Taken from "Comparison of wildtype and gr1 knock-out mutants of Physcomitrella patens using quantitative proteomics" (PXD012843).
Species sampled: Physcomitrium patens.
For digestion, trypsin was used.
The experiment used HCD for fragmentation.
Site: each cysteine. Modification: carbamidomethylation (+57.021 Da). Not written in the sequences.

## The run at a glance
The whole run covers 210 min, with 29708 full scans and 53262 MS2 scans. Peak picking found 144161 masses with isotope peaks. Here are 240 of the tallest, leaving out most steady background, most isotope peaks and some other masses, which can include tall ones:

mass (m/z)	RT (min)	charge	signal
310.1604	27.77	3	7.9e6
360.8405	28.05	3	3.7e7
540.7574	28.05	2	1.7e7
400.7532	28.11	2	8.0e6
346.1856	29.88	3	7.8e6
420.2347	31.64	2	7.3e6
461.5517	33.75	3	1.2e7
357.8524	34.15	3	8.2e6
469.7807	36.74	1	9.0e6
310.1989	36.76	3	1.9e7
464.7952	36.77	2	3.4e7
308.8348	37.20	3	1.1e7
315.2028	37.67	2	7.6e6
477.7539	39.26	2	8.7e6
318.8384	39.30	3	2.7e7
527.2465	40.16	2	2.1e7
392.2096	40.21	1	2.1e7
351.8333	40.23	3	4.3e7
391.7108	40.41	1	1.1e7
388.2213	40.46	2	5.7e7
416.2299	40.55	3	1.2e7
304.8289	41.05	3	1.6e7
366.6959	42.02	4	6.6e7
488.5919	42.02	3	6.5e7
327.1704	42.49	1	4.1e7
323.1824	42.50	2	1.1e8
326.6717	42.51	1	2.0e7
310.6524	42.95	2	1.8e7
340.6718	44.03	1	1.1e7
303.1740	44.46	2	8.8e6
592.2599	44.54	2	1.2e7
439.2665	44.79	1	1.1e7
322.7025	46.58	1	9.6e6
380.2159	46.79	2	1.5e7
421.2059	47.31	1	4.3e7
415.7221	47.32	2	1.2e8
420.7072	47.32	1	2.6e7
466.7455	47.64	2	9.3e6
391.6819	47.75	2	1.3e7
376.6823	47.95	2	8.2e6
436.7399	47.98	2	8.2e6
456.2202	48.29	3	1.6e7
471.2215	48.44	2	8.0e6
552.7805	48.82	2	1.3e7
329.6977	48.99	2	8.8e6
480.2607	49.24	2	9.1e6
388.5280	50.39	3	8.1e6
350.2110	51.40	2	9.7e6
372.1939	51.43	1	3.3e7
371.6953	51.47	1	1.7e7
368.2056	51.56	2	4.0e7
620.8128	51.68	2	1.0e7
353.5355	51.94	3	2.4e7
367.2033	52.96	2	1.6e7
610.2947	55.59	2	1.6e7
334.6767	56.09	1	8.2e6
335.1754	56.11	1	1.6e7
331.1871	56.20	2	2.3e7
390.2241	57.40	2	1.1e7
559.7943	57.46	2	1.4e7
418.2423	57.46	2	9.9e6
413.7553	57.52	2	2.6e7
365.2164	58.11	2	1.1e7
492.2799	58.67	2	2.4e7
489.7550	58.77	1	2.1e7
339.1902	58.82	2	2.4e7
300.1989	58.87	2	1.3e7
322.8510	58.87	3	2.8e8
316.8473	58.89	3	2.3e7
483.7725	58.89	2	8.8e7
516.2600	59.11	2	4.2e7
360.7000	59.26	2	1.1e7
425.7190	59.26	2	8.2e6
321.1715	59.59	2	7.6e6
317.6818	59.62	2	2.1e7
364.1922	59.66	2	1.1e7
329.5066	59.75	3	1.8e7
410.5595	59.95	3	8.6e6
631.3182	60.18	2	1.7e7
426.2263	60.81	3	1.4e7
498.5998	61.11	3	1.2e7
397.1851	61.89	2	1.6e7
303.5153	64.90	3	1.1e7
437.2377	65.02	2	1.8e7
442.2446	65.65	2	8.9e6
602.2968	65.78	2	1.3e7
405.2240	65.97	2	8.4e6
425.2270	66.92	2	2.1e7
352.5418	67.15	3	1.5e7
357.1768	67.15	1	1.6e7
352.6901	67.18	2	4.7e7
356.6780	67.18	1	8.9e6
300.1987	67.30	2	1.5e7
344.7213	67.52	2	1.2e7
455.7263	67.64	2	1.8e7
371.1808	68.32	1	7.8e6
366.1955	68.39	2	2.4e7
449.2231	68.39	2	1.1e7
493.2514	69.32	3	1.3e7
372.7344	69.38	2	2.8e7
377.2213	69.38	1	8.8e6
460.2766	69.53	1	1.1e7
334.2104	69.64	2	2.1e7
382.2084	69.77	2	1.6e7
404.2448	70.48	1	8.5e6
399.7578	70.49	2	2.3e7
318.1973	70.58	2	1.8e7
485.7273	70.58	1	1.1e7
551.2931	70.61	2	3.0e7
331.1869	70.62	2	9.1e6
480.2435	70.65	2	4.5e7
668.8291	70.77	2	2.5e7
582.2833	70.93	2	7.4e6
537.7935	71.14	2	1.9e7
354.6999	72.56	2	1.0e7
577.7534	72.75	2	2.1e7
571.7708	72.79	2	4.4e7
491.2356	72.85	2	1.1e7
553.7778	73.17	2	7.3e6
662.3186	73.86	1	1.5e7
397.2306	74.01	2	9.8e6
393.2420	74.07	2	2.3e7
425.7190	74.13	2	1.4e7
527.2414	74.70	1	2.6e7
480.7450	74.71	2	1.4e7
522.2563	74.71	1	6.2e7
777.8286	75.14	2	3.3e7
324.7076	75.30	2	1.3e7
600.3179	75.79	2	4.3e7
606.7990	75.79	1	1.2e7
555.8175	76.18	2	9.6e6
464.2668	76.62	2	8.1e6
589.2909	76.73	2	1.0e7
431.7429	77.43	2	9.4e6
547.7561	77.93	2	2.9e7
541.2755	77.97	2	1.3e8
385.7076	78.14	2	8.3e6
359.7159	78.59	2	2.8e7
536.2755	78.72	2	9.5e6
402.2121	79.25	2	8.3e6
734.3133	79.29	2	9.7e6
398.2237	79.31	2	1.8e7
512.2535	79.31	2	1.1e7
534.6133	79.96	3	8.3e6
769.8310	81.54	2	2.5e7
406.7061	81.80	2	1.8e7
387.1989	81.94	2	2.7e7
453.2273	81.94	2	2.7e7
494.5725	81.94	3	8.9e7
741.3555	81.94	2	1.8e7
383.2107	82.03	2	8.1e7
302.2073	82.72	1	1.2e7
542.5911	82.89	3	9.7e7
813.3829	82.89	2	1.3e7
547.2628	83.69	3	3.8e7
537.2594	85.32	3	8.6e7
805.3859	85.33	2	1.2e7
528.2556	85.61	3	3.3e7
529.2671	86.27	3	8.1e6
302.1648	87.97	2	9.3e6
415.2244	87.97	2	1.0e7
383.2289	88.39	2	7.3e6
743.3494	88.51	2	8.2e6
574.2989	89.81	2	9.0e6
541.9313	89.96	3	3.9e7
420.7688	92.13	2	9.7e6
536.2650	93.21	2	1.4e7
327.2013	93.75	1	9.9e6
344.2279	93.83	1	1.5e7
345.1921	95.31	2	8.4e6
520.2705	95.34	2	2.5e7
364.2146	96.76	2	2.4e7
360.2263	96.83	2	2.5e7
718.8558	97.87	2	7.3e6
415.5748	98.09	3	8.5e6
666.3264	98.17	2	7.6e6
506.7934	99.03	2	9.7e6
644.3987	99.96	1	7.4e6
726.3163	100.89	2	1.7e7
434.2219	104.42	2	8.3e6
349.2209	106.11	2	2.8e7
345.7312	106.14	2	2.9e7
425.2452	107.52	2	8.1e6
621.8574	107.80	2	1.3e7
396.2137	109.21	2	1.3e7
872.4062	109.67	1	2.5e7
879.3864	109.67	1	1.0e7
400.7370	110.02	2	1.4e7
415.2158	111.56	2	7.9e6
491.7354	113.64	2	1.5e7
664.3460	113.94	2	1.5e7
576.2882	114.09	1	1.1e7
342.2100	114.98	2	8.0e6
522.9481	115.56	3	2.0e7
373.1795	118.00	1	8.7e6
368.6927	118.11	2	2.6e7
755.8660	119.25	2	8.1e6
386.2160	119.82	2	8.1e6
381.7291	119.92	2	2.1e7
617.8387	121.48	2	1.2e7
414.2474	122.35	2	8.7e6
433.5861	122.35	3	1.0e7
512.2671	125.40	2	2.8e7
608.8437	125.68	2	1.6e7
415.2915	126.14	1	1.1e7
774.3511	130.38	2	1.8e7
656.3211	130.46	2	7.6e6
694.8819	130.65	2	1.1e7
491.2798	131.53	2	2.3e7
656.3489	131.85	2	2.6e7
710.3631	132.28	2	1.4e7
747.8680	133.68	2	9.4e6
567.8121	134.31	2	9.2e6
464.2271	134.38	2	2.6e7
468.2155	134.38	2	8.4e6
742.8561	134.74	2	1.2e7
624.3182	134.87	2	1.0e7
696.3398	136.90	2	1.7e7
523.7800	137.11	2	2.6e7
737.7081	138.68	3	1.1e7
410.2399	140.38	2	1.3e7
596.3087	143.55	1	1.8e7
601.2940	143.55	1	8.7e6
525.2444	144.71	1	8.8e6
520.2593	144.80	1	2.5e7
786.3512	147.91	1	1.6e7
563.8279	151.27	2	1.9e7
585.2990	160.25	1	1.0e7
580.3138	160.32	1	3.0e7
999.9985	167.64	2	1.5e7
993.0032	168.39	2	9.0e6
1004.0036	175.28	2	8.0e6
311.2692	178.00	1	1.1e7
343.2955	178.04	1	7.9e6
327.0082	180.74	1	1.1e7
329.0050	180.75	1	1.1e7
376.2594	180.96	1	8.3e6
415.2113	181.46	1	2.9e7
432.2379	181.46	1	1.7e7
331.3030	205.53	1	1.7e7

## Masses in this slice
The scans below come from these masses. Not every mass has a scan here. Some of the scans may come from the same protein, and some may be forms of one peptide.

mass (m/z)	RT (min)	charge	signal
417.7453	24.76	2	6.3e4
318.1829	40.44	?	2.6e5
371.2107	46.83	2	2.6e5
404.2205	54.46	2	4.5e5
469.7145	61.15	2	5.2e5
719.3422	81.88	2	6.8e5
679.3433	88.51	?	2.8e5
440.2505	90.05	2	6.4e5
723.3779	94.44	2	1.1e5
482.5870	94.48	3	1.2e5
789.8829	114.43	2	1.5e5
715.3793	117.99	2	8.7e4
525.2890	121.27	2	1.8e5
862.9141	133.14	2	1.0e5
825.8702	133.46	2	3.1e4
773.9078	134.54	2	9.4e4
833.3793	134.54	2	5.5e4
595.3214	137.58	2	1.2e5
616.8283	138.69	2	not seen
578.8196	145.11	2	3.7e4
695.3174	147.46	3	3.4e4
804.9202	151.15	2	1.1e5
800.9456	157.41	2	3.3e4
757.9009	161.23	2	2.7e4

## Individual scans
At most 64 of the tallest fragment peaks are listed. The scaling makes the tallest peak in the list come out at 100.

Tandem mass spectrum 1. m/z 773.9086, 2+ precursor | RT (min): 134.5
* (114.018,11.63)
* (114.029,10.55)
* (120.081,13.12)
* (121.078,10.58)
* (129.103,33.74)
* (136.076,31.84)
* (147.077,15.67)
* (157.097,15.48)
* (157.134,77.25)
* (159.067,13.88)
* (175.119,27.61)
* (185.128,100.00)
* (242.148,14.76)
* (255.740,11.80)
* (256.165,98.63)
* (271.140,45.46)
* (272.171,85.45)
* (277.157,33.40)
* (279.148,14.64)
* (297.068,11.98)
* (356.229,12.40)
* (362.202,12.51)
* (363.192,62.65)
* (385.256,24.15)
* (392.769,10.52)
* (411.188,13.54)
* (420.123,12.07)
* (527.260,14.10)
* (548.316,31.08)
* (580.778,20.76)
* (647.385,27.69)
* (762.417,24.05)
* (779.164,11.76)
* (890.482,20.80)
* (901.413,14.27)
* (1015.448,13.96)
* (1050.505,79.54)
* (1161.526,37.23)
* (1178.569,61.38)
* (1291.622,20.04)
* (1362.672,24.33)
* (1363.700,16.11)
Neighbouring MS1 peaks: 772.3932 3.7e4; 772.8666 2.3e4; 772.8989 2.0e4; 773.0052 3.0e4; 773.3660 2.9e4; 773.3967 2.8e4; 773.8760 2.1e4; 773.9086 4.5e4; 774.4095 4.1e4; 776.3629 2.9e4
Peptide: AIALQCQDVYIPR
Estimated probability: 99%
Protein: V-type proton ATPase catalytic subunit A (LOC112275512, A9RHN4)
Assigned peaks: y1 (175.119); y2 (272.171); y3 (385.256); y4 (548.316); y5 (647.385); y6 (762.417); y7 (890.482); y8 (1050.505); y9 (1178.569); y10 (1291.622); y11 (1362.672); b2 (185.128); b3 (256.165); y9-NH3 (1161.526); y9-H2O(2+) (580.778); a2 (157.134); internal LQ (242.148); immonium Y (136.076)

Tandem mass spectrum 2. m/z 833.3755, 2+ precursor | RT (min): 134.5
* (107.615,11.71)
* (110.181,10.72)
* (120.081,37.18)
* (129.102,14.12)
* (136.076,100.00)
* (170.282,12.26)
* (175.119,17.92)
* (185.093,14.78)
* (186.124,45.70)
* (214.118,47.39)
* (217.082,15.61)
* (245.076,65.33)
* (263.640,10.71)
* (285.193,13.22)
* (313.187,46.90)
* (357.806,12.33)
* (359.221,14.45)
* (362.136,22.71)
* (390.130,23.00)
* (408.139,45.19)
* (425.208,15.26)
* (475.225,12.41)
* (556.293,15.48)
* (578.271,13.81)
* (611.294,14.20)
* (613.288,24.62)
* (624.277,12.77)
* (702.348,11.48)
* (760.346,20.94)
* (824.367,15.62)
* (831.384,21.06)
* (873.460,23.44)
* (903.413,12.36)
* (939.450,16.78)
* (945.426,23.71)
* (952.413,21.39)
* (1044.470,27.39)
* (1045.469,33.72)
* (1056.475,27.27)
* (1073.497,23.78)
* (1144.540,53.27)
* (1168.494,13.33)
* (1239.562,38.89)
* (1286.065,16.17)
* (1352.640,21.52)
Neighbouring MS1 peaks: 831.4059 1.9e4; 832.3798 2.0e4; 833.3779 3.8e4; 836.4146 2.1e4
Peptide: EDYLAQNAFSTYDK picked at isotope +1
Estimated probability: 99%
Protein: a variant or close relative of V-type proton ATPase catalytic subunit A (LOC112275512, A9RHN4)
Assigned peaks: y3 (425.208); y5 (613.288); y6 (760.346); y7 (831.384); y8 (945.426); y9 (1073.497); y10 (1144.540); b2 (245.076); b3 (408.139); y1-H2O (129.102); y9-NH3 (1056.475); b3-H2O (390.130); a2 (217.082); precursor-NH3(2+) (824.367); internal LAQ (313.187); immonium F (120.081); immonium Y (136.076)

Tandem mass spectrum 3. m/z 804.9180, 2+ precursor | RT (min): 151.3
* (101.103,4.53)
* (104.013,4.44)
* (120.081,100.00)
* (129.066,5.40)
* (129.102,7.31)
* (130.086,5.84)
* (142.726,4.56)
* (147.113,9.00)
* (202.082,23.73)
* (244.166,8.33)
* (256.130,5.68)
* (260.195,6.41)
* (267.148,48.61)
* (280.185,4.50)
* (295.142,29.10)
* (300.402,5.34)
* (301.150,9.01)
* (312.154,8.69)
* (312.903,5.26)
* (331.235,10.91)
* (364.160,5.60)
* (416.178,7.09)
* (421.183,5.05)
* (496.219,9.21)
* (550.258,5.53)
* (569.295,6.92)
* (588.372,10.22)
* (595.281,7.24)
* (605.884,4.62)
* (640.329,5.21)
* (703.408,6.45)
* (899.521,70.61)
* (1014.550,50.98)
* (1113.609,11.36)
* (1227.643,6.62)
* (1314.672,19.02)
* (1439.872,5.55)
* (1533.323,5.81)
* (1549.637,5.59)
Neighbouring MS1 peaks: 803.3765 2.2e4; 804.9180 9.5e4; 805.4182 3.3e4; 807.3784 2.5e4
Peptide: FFSNVDPVDSGIALK
Estimated probability: 99%
Protein: Glucose-6-phosphate isomerase (LOC112293715, A0A7I4B9Z0)
Assigned peaks: y1 (147.113); y2 (260.195); y3 (331.235); y6 (588.372); y7 (703.408); y9 (899.521); y10 (1014.550); y11 (1113.609); y12 (1227.643); y13 (1314.672); b2 (295.142); b4 (496.219); b5 (595.281); y1-H2O (129.102); y1-NH3 (130.086); b3-H2O (364.160); a2 (267.148); internal SN (202.082); internal SNV (301.150); internal VDP (312.154); internal SNVD (416.178); internal PVDSGI (569.295); immonium F (120.081)

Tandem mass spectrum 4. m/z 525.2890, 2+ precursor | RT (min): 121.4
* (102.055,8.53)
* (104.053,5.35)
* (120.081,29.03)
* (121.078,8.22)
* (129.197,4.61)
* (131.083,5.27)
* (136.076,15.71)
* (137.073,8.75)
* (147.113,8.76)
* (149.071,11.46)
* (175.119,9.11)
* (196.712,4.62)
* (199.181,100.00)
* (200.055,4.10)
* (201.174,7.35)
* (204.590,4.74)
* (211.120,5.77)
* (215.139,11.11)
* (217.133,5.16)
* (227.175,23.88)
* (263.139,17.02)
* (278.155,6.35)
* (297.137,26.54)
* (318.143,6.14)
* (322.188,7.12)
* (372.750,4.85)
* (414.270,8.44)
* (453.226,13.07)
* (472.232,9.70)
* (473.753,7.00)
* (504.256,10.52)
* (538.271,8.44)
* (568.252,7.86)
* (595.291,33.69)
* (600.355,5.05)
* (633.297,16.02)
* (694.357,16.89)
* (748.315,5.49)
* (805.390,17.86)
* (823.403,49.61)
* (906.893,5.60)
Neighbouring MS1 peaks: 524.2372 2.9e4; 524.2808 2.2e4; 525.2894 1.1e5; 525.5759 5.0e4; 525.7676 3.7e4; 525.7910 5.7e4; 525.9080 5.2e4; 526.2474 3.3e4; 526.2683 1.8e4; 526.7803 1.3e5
Peptide: LIEVGPYMK
Estimated probability: 99%
Protein: Delta(24)-sterol reductase (LOC112284728, A9SWY7)
Assigned peaks: y1 (147.113); y2 (278.155); y4 (538.271); y5 (595.291); y6 (694.357); y7 (823.403); b2 (227.175); y7-H2O (805.390); a2 (199.181); internal GPY (318.143); immonium E (102.055); immonium M (104.053); immonium Y (136.076)
Further peaks fit a co-eluting peptide: ARFEELNM[+15.9949]DMFR, charge 3, m/z 525.57; its peaks: y1 (175.119); y2 (322.188); y3 (453.226); b4 (504.256); y4 (568.252); b5 (633.297)

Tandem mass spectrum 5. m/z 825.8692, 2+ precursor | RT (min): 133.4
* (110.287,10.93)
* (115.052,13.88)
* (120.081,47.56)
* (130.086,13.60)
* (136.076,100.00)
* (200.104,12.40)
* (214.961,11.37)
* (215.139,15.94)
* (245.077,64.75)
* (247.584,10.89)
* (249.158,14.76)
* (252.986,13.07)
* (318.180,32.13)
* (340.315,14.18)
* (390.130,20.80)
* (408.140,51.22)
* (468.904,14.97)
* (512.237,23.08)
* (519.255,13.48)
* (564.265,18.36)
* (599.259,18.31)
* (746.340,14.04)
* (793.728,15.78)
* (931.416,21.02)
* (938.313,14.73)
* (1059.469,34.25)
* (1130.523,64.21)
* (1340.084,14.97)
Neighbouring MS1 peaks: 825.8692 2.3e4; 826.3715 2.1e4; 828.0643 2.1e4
Peptide: EDYLAQNAFSSYDK
Estimated probability: 99%
Protein: V-type proton ATPase catalytic subunit A (LOC112275512, A9RHN4)
Assigned peaks: y4 (512.237); y5 (599.259); y6 (746.340); y8 (931.416); y9 (1059.469); y10 (1130.523); b2 (245.077); b3 (408.140); y1-NH3 (130.086); b3-H2O (390.130); internal AQ (200.104); immonium F (120.081); immonium Y (136.076)

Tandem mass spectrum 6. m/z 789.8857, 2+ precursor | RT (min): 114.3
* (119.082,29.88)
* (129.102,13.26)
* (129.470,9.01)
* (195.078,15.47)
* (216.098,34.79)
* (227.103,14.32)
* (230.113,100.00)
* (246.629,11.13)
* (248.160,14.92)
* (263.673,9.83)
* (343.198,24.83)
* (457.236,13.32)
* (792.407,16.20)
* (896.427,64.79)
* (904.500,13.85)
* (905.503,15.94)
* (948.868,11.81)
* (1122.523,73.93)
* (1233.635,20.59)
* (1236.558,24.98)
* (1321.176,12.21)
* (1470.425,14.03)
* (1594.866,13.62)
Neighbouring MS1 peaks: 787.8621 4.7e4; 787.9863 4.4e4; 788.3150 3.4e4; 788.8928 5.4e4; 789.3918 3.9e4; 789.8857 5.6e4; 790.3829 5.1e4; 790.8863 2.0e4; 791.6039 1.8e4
Peptide: TQINPEPGFEYAGR
Estimated probability: 85%
Runners-up: another sequence or form, 15%
Protein: Delta(24)-sterol reductase (LOC112284728, A9SWY7)
Assigned peaks: y8 (896.427); y10 (1122.523); y11 (1236.558); b2 (230.113); b3 (343.198); b4 (457.236); internal PE (227.103)

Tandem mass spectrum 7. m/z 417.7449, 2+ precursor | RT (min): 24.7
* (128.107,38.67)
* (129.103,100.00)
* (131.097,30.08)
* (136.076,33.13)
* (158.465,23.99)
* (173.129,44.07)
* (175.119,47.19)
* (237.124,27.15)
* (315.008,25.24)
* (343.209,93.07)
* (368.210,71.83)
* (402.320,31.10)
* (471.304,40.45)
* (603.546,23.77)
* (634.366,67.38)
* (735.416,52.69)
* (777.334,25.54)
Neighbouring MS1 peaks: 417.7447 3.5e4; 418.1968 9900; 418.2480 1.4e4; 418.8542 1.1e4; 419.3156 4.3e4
Peptide: VTYKPAR
Estimated probability: 99%
Protein: Delta(24)-sterol reductase (LOC112284728, A9SWY7)
Assigned peaks: y1 (175.119); y3 (343.209); y4 (471.304); y5 (634.366); y6 (735.416); y6(2+) (368.210); a2 (173.129); immonium Y (136.076)

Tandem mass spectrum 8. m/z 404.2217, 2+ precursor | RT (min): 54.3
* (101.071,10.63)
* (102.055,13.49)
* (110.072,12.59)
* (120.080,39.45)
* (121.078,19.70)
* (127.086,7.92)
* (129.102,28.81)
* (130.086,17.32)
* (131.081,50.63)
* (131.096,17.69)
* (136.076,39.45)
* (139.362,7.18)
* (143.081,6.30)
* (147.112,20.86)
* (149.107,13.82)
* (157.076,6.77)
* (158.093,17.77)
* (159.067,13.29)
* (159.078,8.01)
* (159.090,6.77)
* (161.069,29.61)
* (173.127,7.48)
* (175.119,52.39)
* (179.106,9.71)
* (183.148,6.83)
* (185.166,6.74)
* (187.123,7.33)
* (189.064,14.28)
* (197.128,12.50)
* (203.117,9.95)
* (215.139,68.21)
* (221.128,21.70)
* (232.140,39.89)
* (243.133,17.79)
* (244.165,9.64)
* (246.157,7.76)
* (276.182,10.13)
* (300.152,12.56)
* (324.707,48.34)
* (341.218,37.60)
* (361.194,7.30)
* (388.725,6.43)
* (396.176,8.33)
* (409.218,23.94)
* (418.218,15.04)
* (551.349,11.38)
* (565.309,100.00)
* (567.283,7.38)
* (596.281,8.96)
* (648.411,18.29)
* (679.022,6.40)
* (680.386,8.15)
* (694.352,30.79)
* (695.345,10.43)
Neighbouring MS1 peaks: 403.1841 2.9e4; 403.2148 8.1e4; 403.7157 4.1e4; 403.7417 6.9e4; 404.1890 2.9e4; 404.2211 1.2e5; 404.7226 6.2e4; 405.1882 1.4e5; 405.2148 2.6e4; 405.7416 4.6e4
Peptide: LEGVYAR
Estimated probability: 99%
Protein: Strictosidine synthase conserved region domain-containing protein (LOC112288908, A0A2K1JUG4)
Assigned peaks: y1 (175.119); y2 (246.157); y3 (409.218); y5 (565.309); y6 (694.352); b2 (243.133); b3 (300.152); y1-NH3 (158.093); a2 (215.139); immonium E (102.055); immonium Y (136.076)

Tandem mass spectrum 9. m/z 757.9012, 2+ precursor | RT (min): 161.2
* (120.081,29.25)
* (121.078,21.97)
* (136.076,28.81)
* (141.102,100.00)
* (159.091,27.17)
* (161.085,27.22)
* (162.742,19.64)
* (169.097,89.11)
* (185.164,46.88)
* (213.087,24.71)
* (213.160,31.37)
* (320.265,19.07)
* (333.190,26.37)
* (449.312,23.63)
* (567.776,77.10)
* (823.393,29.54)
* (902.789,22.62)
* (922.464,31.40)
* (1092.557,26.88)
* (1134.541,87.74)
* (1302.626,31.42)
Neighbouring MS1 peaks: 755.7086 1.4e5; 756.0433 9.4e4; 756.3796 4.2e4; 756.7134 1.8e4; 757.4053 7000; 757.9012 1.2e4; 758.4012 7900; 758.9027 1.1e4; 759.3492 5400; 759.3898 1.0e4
Peptide: IVPAPDVDVEFWK
Estimated probability: 90%
Protein: Sugar phosphate transporter domain-containing protein (LOC112281772, A0A2K1KMX0)
Assigned peaks: y2 (333.190); y6 (823.393); y7 (922.464); y9 (1134.541); y9(2+) (567.776); y11 (1302.626); b2 (213.160); a2 (185.164); internal PA-CO (141.102); internal PA (169.097); internal PD (213.087); immonium F (120.081); immonium W (159.091)

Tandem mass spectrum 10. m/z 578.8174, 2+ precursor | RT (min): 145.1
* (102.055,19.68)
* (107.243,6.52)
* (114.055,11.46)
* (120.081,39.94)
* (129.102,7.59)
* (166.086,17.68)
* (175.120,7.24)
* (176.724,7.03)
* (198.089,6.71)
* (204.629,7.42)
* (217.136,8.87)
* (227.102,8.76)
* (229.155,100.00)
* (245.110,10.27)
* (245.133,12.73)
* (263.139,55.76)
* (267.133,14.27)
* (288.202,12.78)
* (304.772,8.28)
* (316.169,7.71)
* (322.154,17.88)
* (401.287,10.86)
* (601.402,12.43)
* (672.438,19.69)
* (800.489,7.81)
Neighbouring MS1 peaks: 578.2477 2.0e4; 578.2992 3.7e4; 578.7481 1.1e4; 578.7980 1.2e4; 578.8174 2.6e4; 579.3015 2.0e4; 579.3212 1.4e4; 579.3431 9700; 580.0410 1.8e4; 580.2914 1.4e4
Peptide: [+42.0106]-AENQASLLLR
Estimated probability: 99%
Protein: E2 ubiquitin-conjugating enzyme (LOC112284345, A0A7I4FSZ0)
Assigned peaks: y1 (175.120); y2 (288.202); y3 (401.287); y5 (601.402); y6 (672.438); y7 (800.489); b1 (114.055); immonium E (102.055)

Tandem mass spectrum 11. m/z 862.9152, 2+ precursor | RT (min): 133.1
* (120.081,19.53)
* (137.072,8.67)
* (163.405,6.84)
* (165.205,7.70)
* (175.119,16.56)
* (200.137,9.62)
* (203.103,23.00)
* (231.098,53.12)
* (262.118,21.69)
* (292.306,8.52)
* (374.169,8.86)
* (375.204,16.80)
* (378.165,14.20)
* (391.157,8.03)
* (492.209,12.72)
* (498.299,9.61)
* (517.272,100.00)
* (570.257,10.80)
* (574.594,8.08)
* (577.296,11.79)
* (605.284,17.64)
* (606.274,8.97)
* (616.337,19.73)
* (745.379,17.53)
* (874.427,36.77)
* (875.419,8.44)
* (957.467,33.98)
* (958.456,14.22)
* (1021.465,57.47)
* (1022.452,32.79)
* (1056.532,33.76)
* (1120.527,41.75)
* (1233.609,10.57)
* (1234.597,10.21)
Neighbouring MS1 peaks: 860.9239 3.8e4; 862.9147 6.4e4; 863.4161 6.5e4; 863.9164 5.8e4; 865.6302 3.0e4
Peptide: TEFNLVM[+15.9949]EEVPSSAR
Estimated probability: 99%
Protein: a variant or close relative of Ribosomal protein L7/L12 C-terminal domain-containing protein (LOC112277694, A0A7I4ERS9)
Assigned peaks: y1 (175.119); y5 (517.272); y6 (616.337); y7 (745.379); y8 (874.427); y9 (1021.465); y10 (1120.527); y11 (1233.609); b2 (231.098); b3 (378.165); b4 (492.209); b5 (605.284); y9-CH4SO (957.467); y10-CH4SO (1056.532); a2 (203.103); a5 (577.296); internal FN (262.118); internal FNL (375.204); internal EFN (391.157); immonium F (120.081)

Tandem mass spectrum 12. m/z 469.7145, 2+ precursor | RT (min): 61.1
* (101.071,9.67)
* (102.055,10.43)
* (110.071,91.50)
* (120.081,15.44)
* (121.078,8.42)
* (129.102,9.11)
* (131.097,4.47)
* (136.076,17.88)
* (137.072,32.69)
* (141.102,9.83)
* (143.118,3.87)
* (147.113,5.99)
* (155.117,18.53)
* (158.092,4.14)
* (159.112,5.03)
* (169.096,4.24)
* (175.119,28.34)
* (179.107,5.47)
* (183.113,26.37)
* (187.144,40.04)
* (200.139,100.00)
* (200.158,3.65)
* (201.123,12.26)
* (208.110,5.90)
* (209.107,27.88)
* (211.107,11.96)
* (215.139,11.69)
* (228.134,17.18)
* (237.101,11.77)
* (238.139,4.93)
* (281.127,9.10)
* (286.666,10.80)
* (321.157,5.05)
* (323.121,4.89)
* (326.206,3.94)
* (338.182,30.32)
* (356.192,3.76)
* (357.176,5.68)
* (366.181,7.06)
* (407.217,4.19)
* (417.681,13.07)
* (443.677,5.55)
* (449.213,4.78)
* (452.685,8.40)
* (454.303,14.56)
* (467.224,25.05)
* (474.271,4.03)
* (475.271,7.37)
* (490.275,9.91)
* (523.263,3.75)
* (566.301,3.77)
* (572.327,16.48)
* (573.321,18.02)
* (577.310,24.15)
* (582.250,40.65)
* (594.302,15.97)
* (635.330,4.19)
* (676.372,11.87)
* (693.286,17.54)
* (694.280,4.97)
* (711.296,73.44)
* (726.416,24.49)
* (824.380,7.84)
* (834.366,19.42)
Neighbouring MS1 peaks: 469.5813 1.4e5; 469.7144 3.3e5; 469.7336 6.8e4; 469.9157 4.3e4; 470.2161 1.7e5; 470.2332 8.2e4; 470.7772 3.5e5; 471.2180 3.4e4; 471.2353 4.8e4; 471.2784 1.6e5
Peptide: NLEDEYR
Estimated probability: 99%
Protein: V-type proton ATPase catalytic subunit A (LOC112275512, A9RHN4)
Assigned peaks: y1 (175.119); y2 (338.182); y3 (467.224); y4 (582.250); y5 (711.296); y6 (824.380); b2 (228.134); b3 (357.176); y1-NH3 (158.092); y2-NH3 (321.157); y3-H2O (449.213); y5-H2O (693.286); b2-NH3 (211.107); a2 (200.139); immonium E (102.055); immonium Y (136.076)
Further peaks fit a co-eluting peptide: HSNLAAHVSPAFR, charge 3, m/z 469.58; its peaks: y4 (490.275); b5 (523.263); y5 (577.310); b6 (594.302); y6 (676.372)

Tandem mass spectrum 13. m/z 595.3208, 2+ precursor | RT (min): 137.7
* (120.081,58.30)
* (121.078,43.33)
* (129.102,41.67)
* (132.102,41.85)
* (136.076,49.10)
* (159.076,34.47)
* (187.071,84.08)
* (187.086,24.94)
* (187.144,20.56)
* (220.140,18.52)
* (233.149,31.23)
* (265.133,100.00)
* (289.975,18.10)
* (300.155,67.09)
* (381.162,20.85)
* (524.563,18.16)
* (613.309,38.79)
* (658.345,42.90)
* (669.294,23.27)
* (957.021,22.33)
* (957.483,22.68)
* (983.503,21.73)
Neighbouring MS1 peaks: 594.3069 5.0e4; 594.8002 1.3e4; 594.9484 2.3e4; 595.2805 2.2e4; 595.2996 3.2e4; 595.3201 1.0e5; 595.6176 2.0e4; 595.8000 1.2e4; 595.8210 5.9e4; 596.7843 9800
Peptide: DALAETDKITL
Estimated probability: 75%
Runners-up: another sequence or form, 25%
Protein: V-type proton ATPase catalytic subunit A (LOC112275512, A9RHN4), if the peptide is right
Assigned peaks: y1 (132.102); y2 (233.149); b2 (187.071); b3 (300.155); b9 (957.483); a2 (159.076)

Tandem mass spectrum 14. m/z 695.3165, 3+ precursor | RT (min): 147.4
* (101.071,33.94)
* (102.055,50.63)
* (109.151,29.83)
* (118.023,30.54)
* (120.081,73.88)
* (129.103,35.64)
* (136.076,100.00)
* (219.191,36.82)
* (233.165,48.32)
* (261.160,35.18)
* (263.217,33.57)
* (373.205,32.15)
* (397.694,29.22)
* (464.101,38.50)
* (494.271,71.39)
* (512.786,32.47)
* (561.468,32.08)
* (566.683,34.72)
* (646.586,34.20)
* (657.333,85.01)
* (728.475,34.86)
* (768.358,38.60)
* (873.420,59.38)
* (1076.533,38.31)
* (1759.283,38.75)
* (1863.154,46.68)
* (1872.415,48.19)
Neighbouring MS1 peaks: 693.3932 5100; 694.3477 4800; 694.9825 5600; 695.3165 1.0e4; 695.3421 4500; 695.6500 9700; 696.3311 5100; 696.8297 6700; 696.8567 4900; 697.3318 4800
Peptide: LFTFEEGEQESEYGYVR picked at isotope +1
Estimated probability: 90%
Protein: V-type proton ATPase catalytic subunit A (LOC112275512, A9RHN4)
Assigned peaks: y4 (494.271); y5 (657.333); y7 (873.420); b2 (261.160); y6-H2O (768.358); a2 (233.165); immonium Q (101.071); immonium E (102.055); immonium F (120.081); immonium Y (136.076)

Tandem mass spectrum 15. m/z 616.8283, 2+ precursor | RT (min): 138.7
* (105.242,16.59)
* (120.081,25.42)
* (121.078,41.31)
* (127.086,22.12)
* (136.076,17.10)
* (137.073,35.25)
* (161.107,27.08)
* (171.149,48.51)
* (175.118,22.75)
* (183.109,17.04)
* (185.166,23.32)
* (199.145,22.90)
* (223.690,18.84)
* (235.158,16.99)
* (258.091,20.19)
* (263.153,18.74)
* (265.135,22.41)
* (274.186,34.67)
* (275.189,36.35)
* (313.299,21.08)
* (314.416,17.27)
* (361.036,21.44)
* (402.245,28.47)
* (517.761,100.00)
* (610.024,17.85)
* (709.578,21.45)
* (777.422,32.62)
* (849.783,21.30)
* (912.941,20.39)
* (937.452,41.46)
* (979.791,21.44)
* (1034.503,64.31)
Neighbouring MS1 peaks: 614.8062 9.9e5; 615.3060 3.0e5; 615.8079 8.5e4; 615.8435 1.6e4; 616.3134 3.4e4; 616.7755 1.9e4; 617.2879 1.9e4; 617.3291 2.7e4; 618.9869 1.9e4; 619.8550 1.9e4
Peptide: VVPCDFIGAVR
Estimated probability: 99%
Protein: Glucose-6-phosphate isomerase (LOC112293715, A0A7I4B9Z0)
Assigned peaks: y1 (175.118); y2 (274.186); y4 (402.245); y7 (777.422); y8 (937.452); y9 (1034.503); y9(2+) (517.761); b2 (199.145); a2 (171.149); internal PC (258.091); immonium F (120.081)

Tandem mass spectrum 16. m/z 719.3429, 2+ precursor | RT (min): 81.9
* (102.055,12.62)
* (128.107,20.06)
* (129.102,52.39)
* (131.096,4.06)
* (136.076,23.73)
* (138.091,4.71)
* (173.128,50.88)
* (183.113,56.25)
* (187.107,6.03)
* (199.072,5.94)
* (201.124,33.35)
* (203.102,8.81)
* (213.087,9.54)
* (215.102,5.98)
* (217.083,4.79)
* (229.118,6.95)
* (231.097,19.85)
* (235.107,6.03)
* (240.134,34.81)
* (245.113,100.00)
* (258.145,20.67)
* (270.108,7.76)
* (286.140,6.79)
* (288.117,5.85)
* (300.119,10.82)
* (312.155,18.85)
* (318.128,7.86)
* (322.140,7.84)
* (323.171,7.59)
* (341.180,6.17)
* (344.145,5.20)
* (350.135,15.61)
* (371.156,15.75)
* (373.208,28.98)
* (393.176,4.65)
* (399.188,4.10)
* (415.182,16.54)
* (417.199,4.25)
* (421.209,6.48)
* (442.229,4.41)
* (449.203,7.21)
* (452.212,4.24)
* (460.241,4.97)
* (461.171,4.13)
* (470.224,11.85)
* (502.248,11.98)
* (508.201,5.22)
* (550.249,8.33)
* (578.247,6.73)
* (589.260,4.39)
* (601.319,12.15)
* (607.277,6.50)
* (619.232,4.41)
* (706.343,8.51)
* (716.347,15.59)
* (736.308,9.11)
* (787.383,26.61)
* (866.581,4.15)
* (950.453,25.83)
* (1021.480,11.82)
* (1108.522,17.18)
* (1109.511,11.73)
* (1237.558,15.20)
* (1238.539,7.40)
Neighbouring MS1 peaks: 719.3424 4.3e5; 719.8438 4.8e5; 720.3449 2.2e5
Peptide: VTESAYADVEKPE
Estimated probability: 99%
Protein: Delta(24)-sterol reductase (LOC112284728, A9SWY7)
Assigned peaks: y2 (245.113); y3 (373.208); y4 (502.248); y5 (601.319); y6 (716.347); y7 (787.383); y8 (950.453); y9 (1021.480); y10 (1108.522); y11 (1237.558); b2 (201.124); b4 (417.199); b2-H2O (183.113); b3-H2O (312.155); b4-H2O (399.188); b5-H2O (470.224); a2 (173.128); internal DV-CO (187.107); internal ES-H2O (199.072); internal TE-CO (203.102); internal TE-H2O (213.087); internal DV (215.102); internal ES (217.083); internal VE (229.118); internal TE (231.097); internal AY (235.107); internal EK-H2O (240.134); internal EK (258.145); internal ESA-H2O (270.108); internal ADV (286.140); internal ESA (288.117); internal TES-H2O (300.119); internal TES (318.128); internal SAY (322.140); internal DVE (344.145); internal YAD (350.135); internal SAYA (393.176); internal ADVE (415.182); internal YADV (449.203); immonium E (102.055); immonium Y (136.076)

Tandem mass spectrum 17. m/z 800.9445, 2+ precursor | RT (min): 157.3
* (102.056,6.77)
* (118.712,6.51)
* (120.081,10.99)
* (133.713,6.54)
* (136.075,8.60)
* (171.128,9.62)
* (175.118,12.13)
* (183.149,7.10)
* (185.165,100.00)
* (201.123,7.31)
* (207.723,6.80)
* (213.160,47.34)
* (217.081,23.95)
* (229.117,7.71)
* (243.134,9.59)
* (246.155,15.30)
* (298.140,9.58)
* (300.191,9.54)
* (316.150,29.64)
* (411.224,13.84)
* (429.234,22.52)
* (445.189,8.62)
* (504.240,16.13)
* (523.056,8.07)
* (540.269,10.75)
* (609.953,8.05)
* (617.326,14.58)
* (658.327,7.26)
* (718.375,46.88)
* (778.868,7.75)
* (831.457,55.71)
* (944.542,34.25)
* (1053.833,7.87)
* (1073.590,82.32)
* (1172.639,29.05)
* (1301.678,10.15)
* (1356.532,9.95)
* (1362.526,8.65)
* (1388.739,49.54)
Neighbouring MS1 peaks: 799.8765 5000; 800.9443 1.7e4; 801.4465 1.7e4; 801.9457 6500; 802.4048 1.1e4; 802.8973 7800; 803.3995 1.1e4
Peptide: LVSEVELLTLEEAR
Estimated probability: 99%
Protein: Ribosomal protein L7/L12 C-terminal domain-containing protein (LOC112277694, A0A7I4ERS9)
Assigned peaks: y1 (175.118); y2 (246.155); y4 (504.240); y5 (617.326); y6 (718.375); y7 (831.457); y8 (944.542); y9 (1073.590); y10 (1172.639); y11 (1301.678); y12 (1388.739); b2 (213.160); b3 (300.191); b4 (429.234); b4-H2O (411.224); a2 (185.165); internal EV-CO (201.123); internal SE (217.081); internal EV (229.117); internal EL (243.134); internal VSE-H2O (298.140); internal VSE (316.150); immonium E (102.056)

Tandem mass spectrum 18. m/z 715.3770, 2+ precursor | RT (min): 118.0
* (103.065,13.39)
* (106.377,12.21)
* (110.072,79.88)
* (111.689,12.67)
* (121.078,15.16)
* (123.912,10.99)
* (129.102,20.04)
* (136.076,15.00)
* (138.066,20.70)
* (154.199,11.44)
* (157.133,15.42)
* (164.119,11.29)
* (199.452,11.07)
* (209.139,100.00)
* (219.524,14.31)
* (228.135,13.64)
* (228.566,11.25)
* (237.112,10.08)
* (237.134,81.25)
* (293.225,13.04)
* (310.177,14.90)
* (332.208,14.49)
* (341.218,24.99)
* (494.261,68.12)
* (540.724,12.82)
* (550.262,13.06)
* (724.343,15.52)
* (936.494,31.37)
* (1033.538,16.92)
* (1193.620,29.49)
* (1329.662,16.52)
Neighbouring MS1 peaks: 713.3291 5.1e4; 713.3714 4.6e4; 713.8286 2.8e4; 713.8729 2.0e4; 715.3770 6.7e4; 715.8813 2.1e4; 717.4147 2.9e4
Peptide: HVIQDMLVPSYK
Estimated probability: 90%
Protein: Delta(24)-sterol reductase (LOC112284728, A9SWY7)
Assigned peaks: y2 (310.177); y4 (494.261); y10 (1193.620); b2 (237.134); b6 (724.343); b8 (936.494); b9 (1033.538); y1-H2O (129.102); b3-H2O (332.208); a2 (209.139); internal VIQ (341.218); immonium H (110.072); immonium Y (136.076)

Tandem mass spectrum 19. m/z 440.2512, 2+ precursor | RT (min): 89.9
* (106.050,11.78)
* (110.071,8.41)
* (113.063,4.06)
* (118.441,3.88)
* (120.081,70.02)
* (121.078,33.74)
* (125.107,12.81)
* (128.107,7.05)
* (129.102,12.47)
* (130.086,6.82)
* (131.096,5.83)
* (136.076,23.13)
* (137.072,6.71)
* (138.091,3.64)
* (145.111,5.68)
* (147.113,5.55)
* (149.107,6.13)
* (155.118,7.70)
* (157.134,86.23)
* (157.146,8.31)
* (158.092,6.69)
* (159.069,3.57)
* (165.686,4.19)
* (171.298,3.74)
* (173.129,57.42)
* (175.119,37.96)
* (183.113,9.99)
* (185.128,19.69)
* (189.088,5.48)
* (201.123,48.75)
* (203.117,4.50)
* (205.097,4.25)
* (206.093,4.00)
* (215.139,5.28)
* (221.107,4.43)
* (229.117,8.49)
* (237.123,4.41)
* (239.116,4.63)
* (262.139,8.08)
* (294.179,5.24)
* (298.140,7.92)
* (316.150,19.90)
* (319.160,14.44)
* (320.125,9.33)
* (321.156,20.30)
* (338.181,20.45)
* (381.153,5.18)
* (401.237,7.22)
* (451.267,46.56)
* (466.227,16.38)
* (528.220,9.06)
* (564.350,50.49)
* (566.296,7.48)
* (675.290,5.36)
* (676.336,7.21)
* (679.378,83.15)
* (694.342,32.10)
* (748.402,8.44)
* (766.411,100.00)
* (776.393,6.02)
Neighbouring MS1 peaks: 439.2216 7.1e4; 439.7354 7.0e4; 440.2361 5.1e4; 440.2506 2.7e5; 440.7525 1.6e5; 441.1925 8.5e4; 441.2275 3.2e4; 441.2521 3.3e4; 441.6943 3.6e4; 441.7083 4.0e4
Peptide: LSDIIYR
Estimated probability: 99%
Protein: V-type proton ATPase catalytic subunit A (LOC112275512, A9RHN4)
Assigned peaks: y1 (175.119); y2 (338.181); y3 (451.267); y4 (564.350); y5 (679.378); y6 (766.411); b2 (201.123); b3 (316.150); y1-NH3 (158.092); y2-NH3 (321.156); y6-H2O (748.402); b2-H2O (183.113); b3-H2O (298.140); a2 (173.129); internal DI (229.117); immonium Y (136.076)

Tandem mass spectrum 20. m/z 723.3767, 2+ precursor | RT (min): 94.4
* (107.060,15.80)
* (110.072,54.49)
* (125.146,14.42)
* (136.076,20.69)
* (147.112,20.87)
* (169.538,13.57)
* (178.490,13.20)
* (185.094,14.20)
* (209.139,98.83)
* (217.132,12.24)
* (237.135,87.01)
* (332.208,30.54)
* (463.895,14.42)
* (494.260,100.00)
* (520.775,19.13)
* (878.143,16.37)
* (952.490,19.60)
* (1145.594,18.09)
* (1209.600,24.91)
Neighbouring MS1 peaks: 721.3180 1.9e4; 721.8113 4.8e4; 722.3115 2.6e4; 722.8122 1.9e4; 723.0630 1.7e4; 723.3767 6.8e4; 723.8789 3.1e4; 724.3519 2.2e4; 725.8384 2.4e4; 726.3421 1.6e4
Compared with scan 18, this peptide measures about 16.00 Da heavier. Recurring here: that scan's b2 and y4. Moved by the same mass: scan 18's b8 to 952.490.
Peptide: HVIQDM[+15.9949]LVPSYK
Estimated probability: 90%
Protein: Delta(24)-sterol reductase (LOC112284728, A9SWY7)
Assigned peaks: y1 (147.112); y4 (494.260); b2 (237.135); b8 (952.490); b3-H2O (332.208); a2 (209.139); immonium H (110.072); immonium Y (136.076)

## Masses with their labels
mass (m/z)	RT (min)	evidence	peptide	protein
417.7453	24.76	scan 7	VTYKPAR	Delta(24)-sterol reductase (A9SWY7)
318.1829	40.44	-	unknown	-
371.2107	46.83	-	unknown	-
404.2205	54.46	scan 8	LEGVYAR	Strictosidine synthase conserved region domain-containing protein (A0A2K1JUG4)
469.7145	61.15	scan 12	NLEDEYR	V-type proton ATPase catalytic subunit A (A9RHN4)
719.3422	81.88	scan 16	VTESAYADVEKPE	Delta(24)-sterol reductase (A9SWY7)
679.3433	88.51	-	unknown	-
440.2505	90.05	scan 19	LSDIIYR	V-type proton ATPase catalytic subunit A (A9RHN4)
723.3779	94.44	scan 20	HVIQDM[+15.9949]LVPSYK	Delta(24)-sterol reductase (A9SWY7)
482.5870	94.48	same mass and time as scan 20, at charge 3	HVIQDM[+15.9949]LVPSYK	Delta(24)-sterol reductase (A9SWY7)
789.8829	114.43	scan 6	TQINPEPGFEYAGR	Delta(24)-sterol reductase (A9SWY7)
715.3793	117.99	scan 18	HVIQDMLVPSYK	Delta(24)-sterol reductase (A9SWY7)
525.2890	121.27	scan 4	LIEVGPYMK	Delta(24)-sterol reductase (A9SWY7)
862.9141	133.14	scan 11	TEFNLVM[+15.9949]EEVPSSAR	a variant or close relative of Ribosomal protein L7/L12 C-terminal domain-containing protein (A0A7I4ERS9)
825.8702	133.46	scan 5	EDYLAQNAFSSYDK	V-type proton ATPase catalytic subunit A (A9RHN4)
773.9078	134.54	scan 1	AIALQCQDVYIPR	V-type proton ATPase catalytic subunit A (A9RHN4)
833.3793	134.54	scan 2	EDYLAQNAFSTYDK picked at isotope +1	a variant or close relative of V-type proton ATPase catalytic subunit A (A9RHN4)
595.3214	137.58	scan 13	DALAETDKITL (uncertain)	V-type proton ATPase catalytic subunit A (A9RHN4), if the peptide is right
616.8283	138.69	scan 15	VVPCDFIGAVR	Glucose-6-phosphate isomerase (A0A7I4B9Z0)
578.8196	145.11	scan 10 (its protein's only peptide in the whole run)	[+42.0106]-AENQASLLLR	E2 ubiquitin-conjugating enzyme (A0A7I4FSZ0) (rests on one peptide)
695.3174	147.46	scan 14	LFTFEEGEQESEYGYVR picked at isotope +1	V-type proton ATPase catalytic subunit A (A9RHN4)
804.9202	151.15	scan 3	FFSNVDPVDSGIALK	Glucose-6-phosphate isomerase (A0A7I4B9Z0)
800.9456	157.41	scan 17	LVSEVELLTLEEAR	Ribosomal protein L7/L12 C-terminal domain-containing protein (A0A7I4ERS9)
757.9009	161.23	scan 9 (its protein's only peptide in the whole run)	IVPAPDVDVEFWK	Sugar phosphate transporter domain-containing protein (A0A2K1KMX0) (rests on one peptide)

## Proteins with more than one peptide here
- Scans 1, 2, 5, 12, 14 and 19: 6 peptides of V-type proton ATPase catalytic subunit A (LOC112275512, A9RHN4) or of its close relatives. Scan 13 may belong here too.
- Scans 3 and 15: 2 peptides of Glucose-6-phosphate isomerase (LOC112293715, A0A7I4B9Z0). These scans cover residues 280-294 and 497-507 of its 654 residues.
- Scans 4, 6, 7, 16, 18 and 20: 5 peptides of Delta(24)-sterol reductase (LOC112284728, A9SWY7). These scans cover residues 228-243, 392-403, 434-447 and 554-566 of its 566 residues.
- Scans 11 and 17: 2 peptides of Ribosomal protein L7/L12 C-terminal domain-containing protein (LOC112277694, A0A7I4ERS9) or of its close relatives.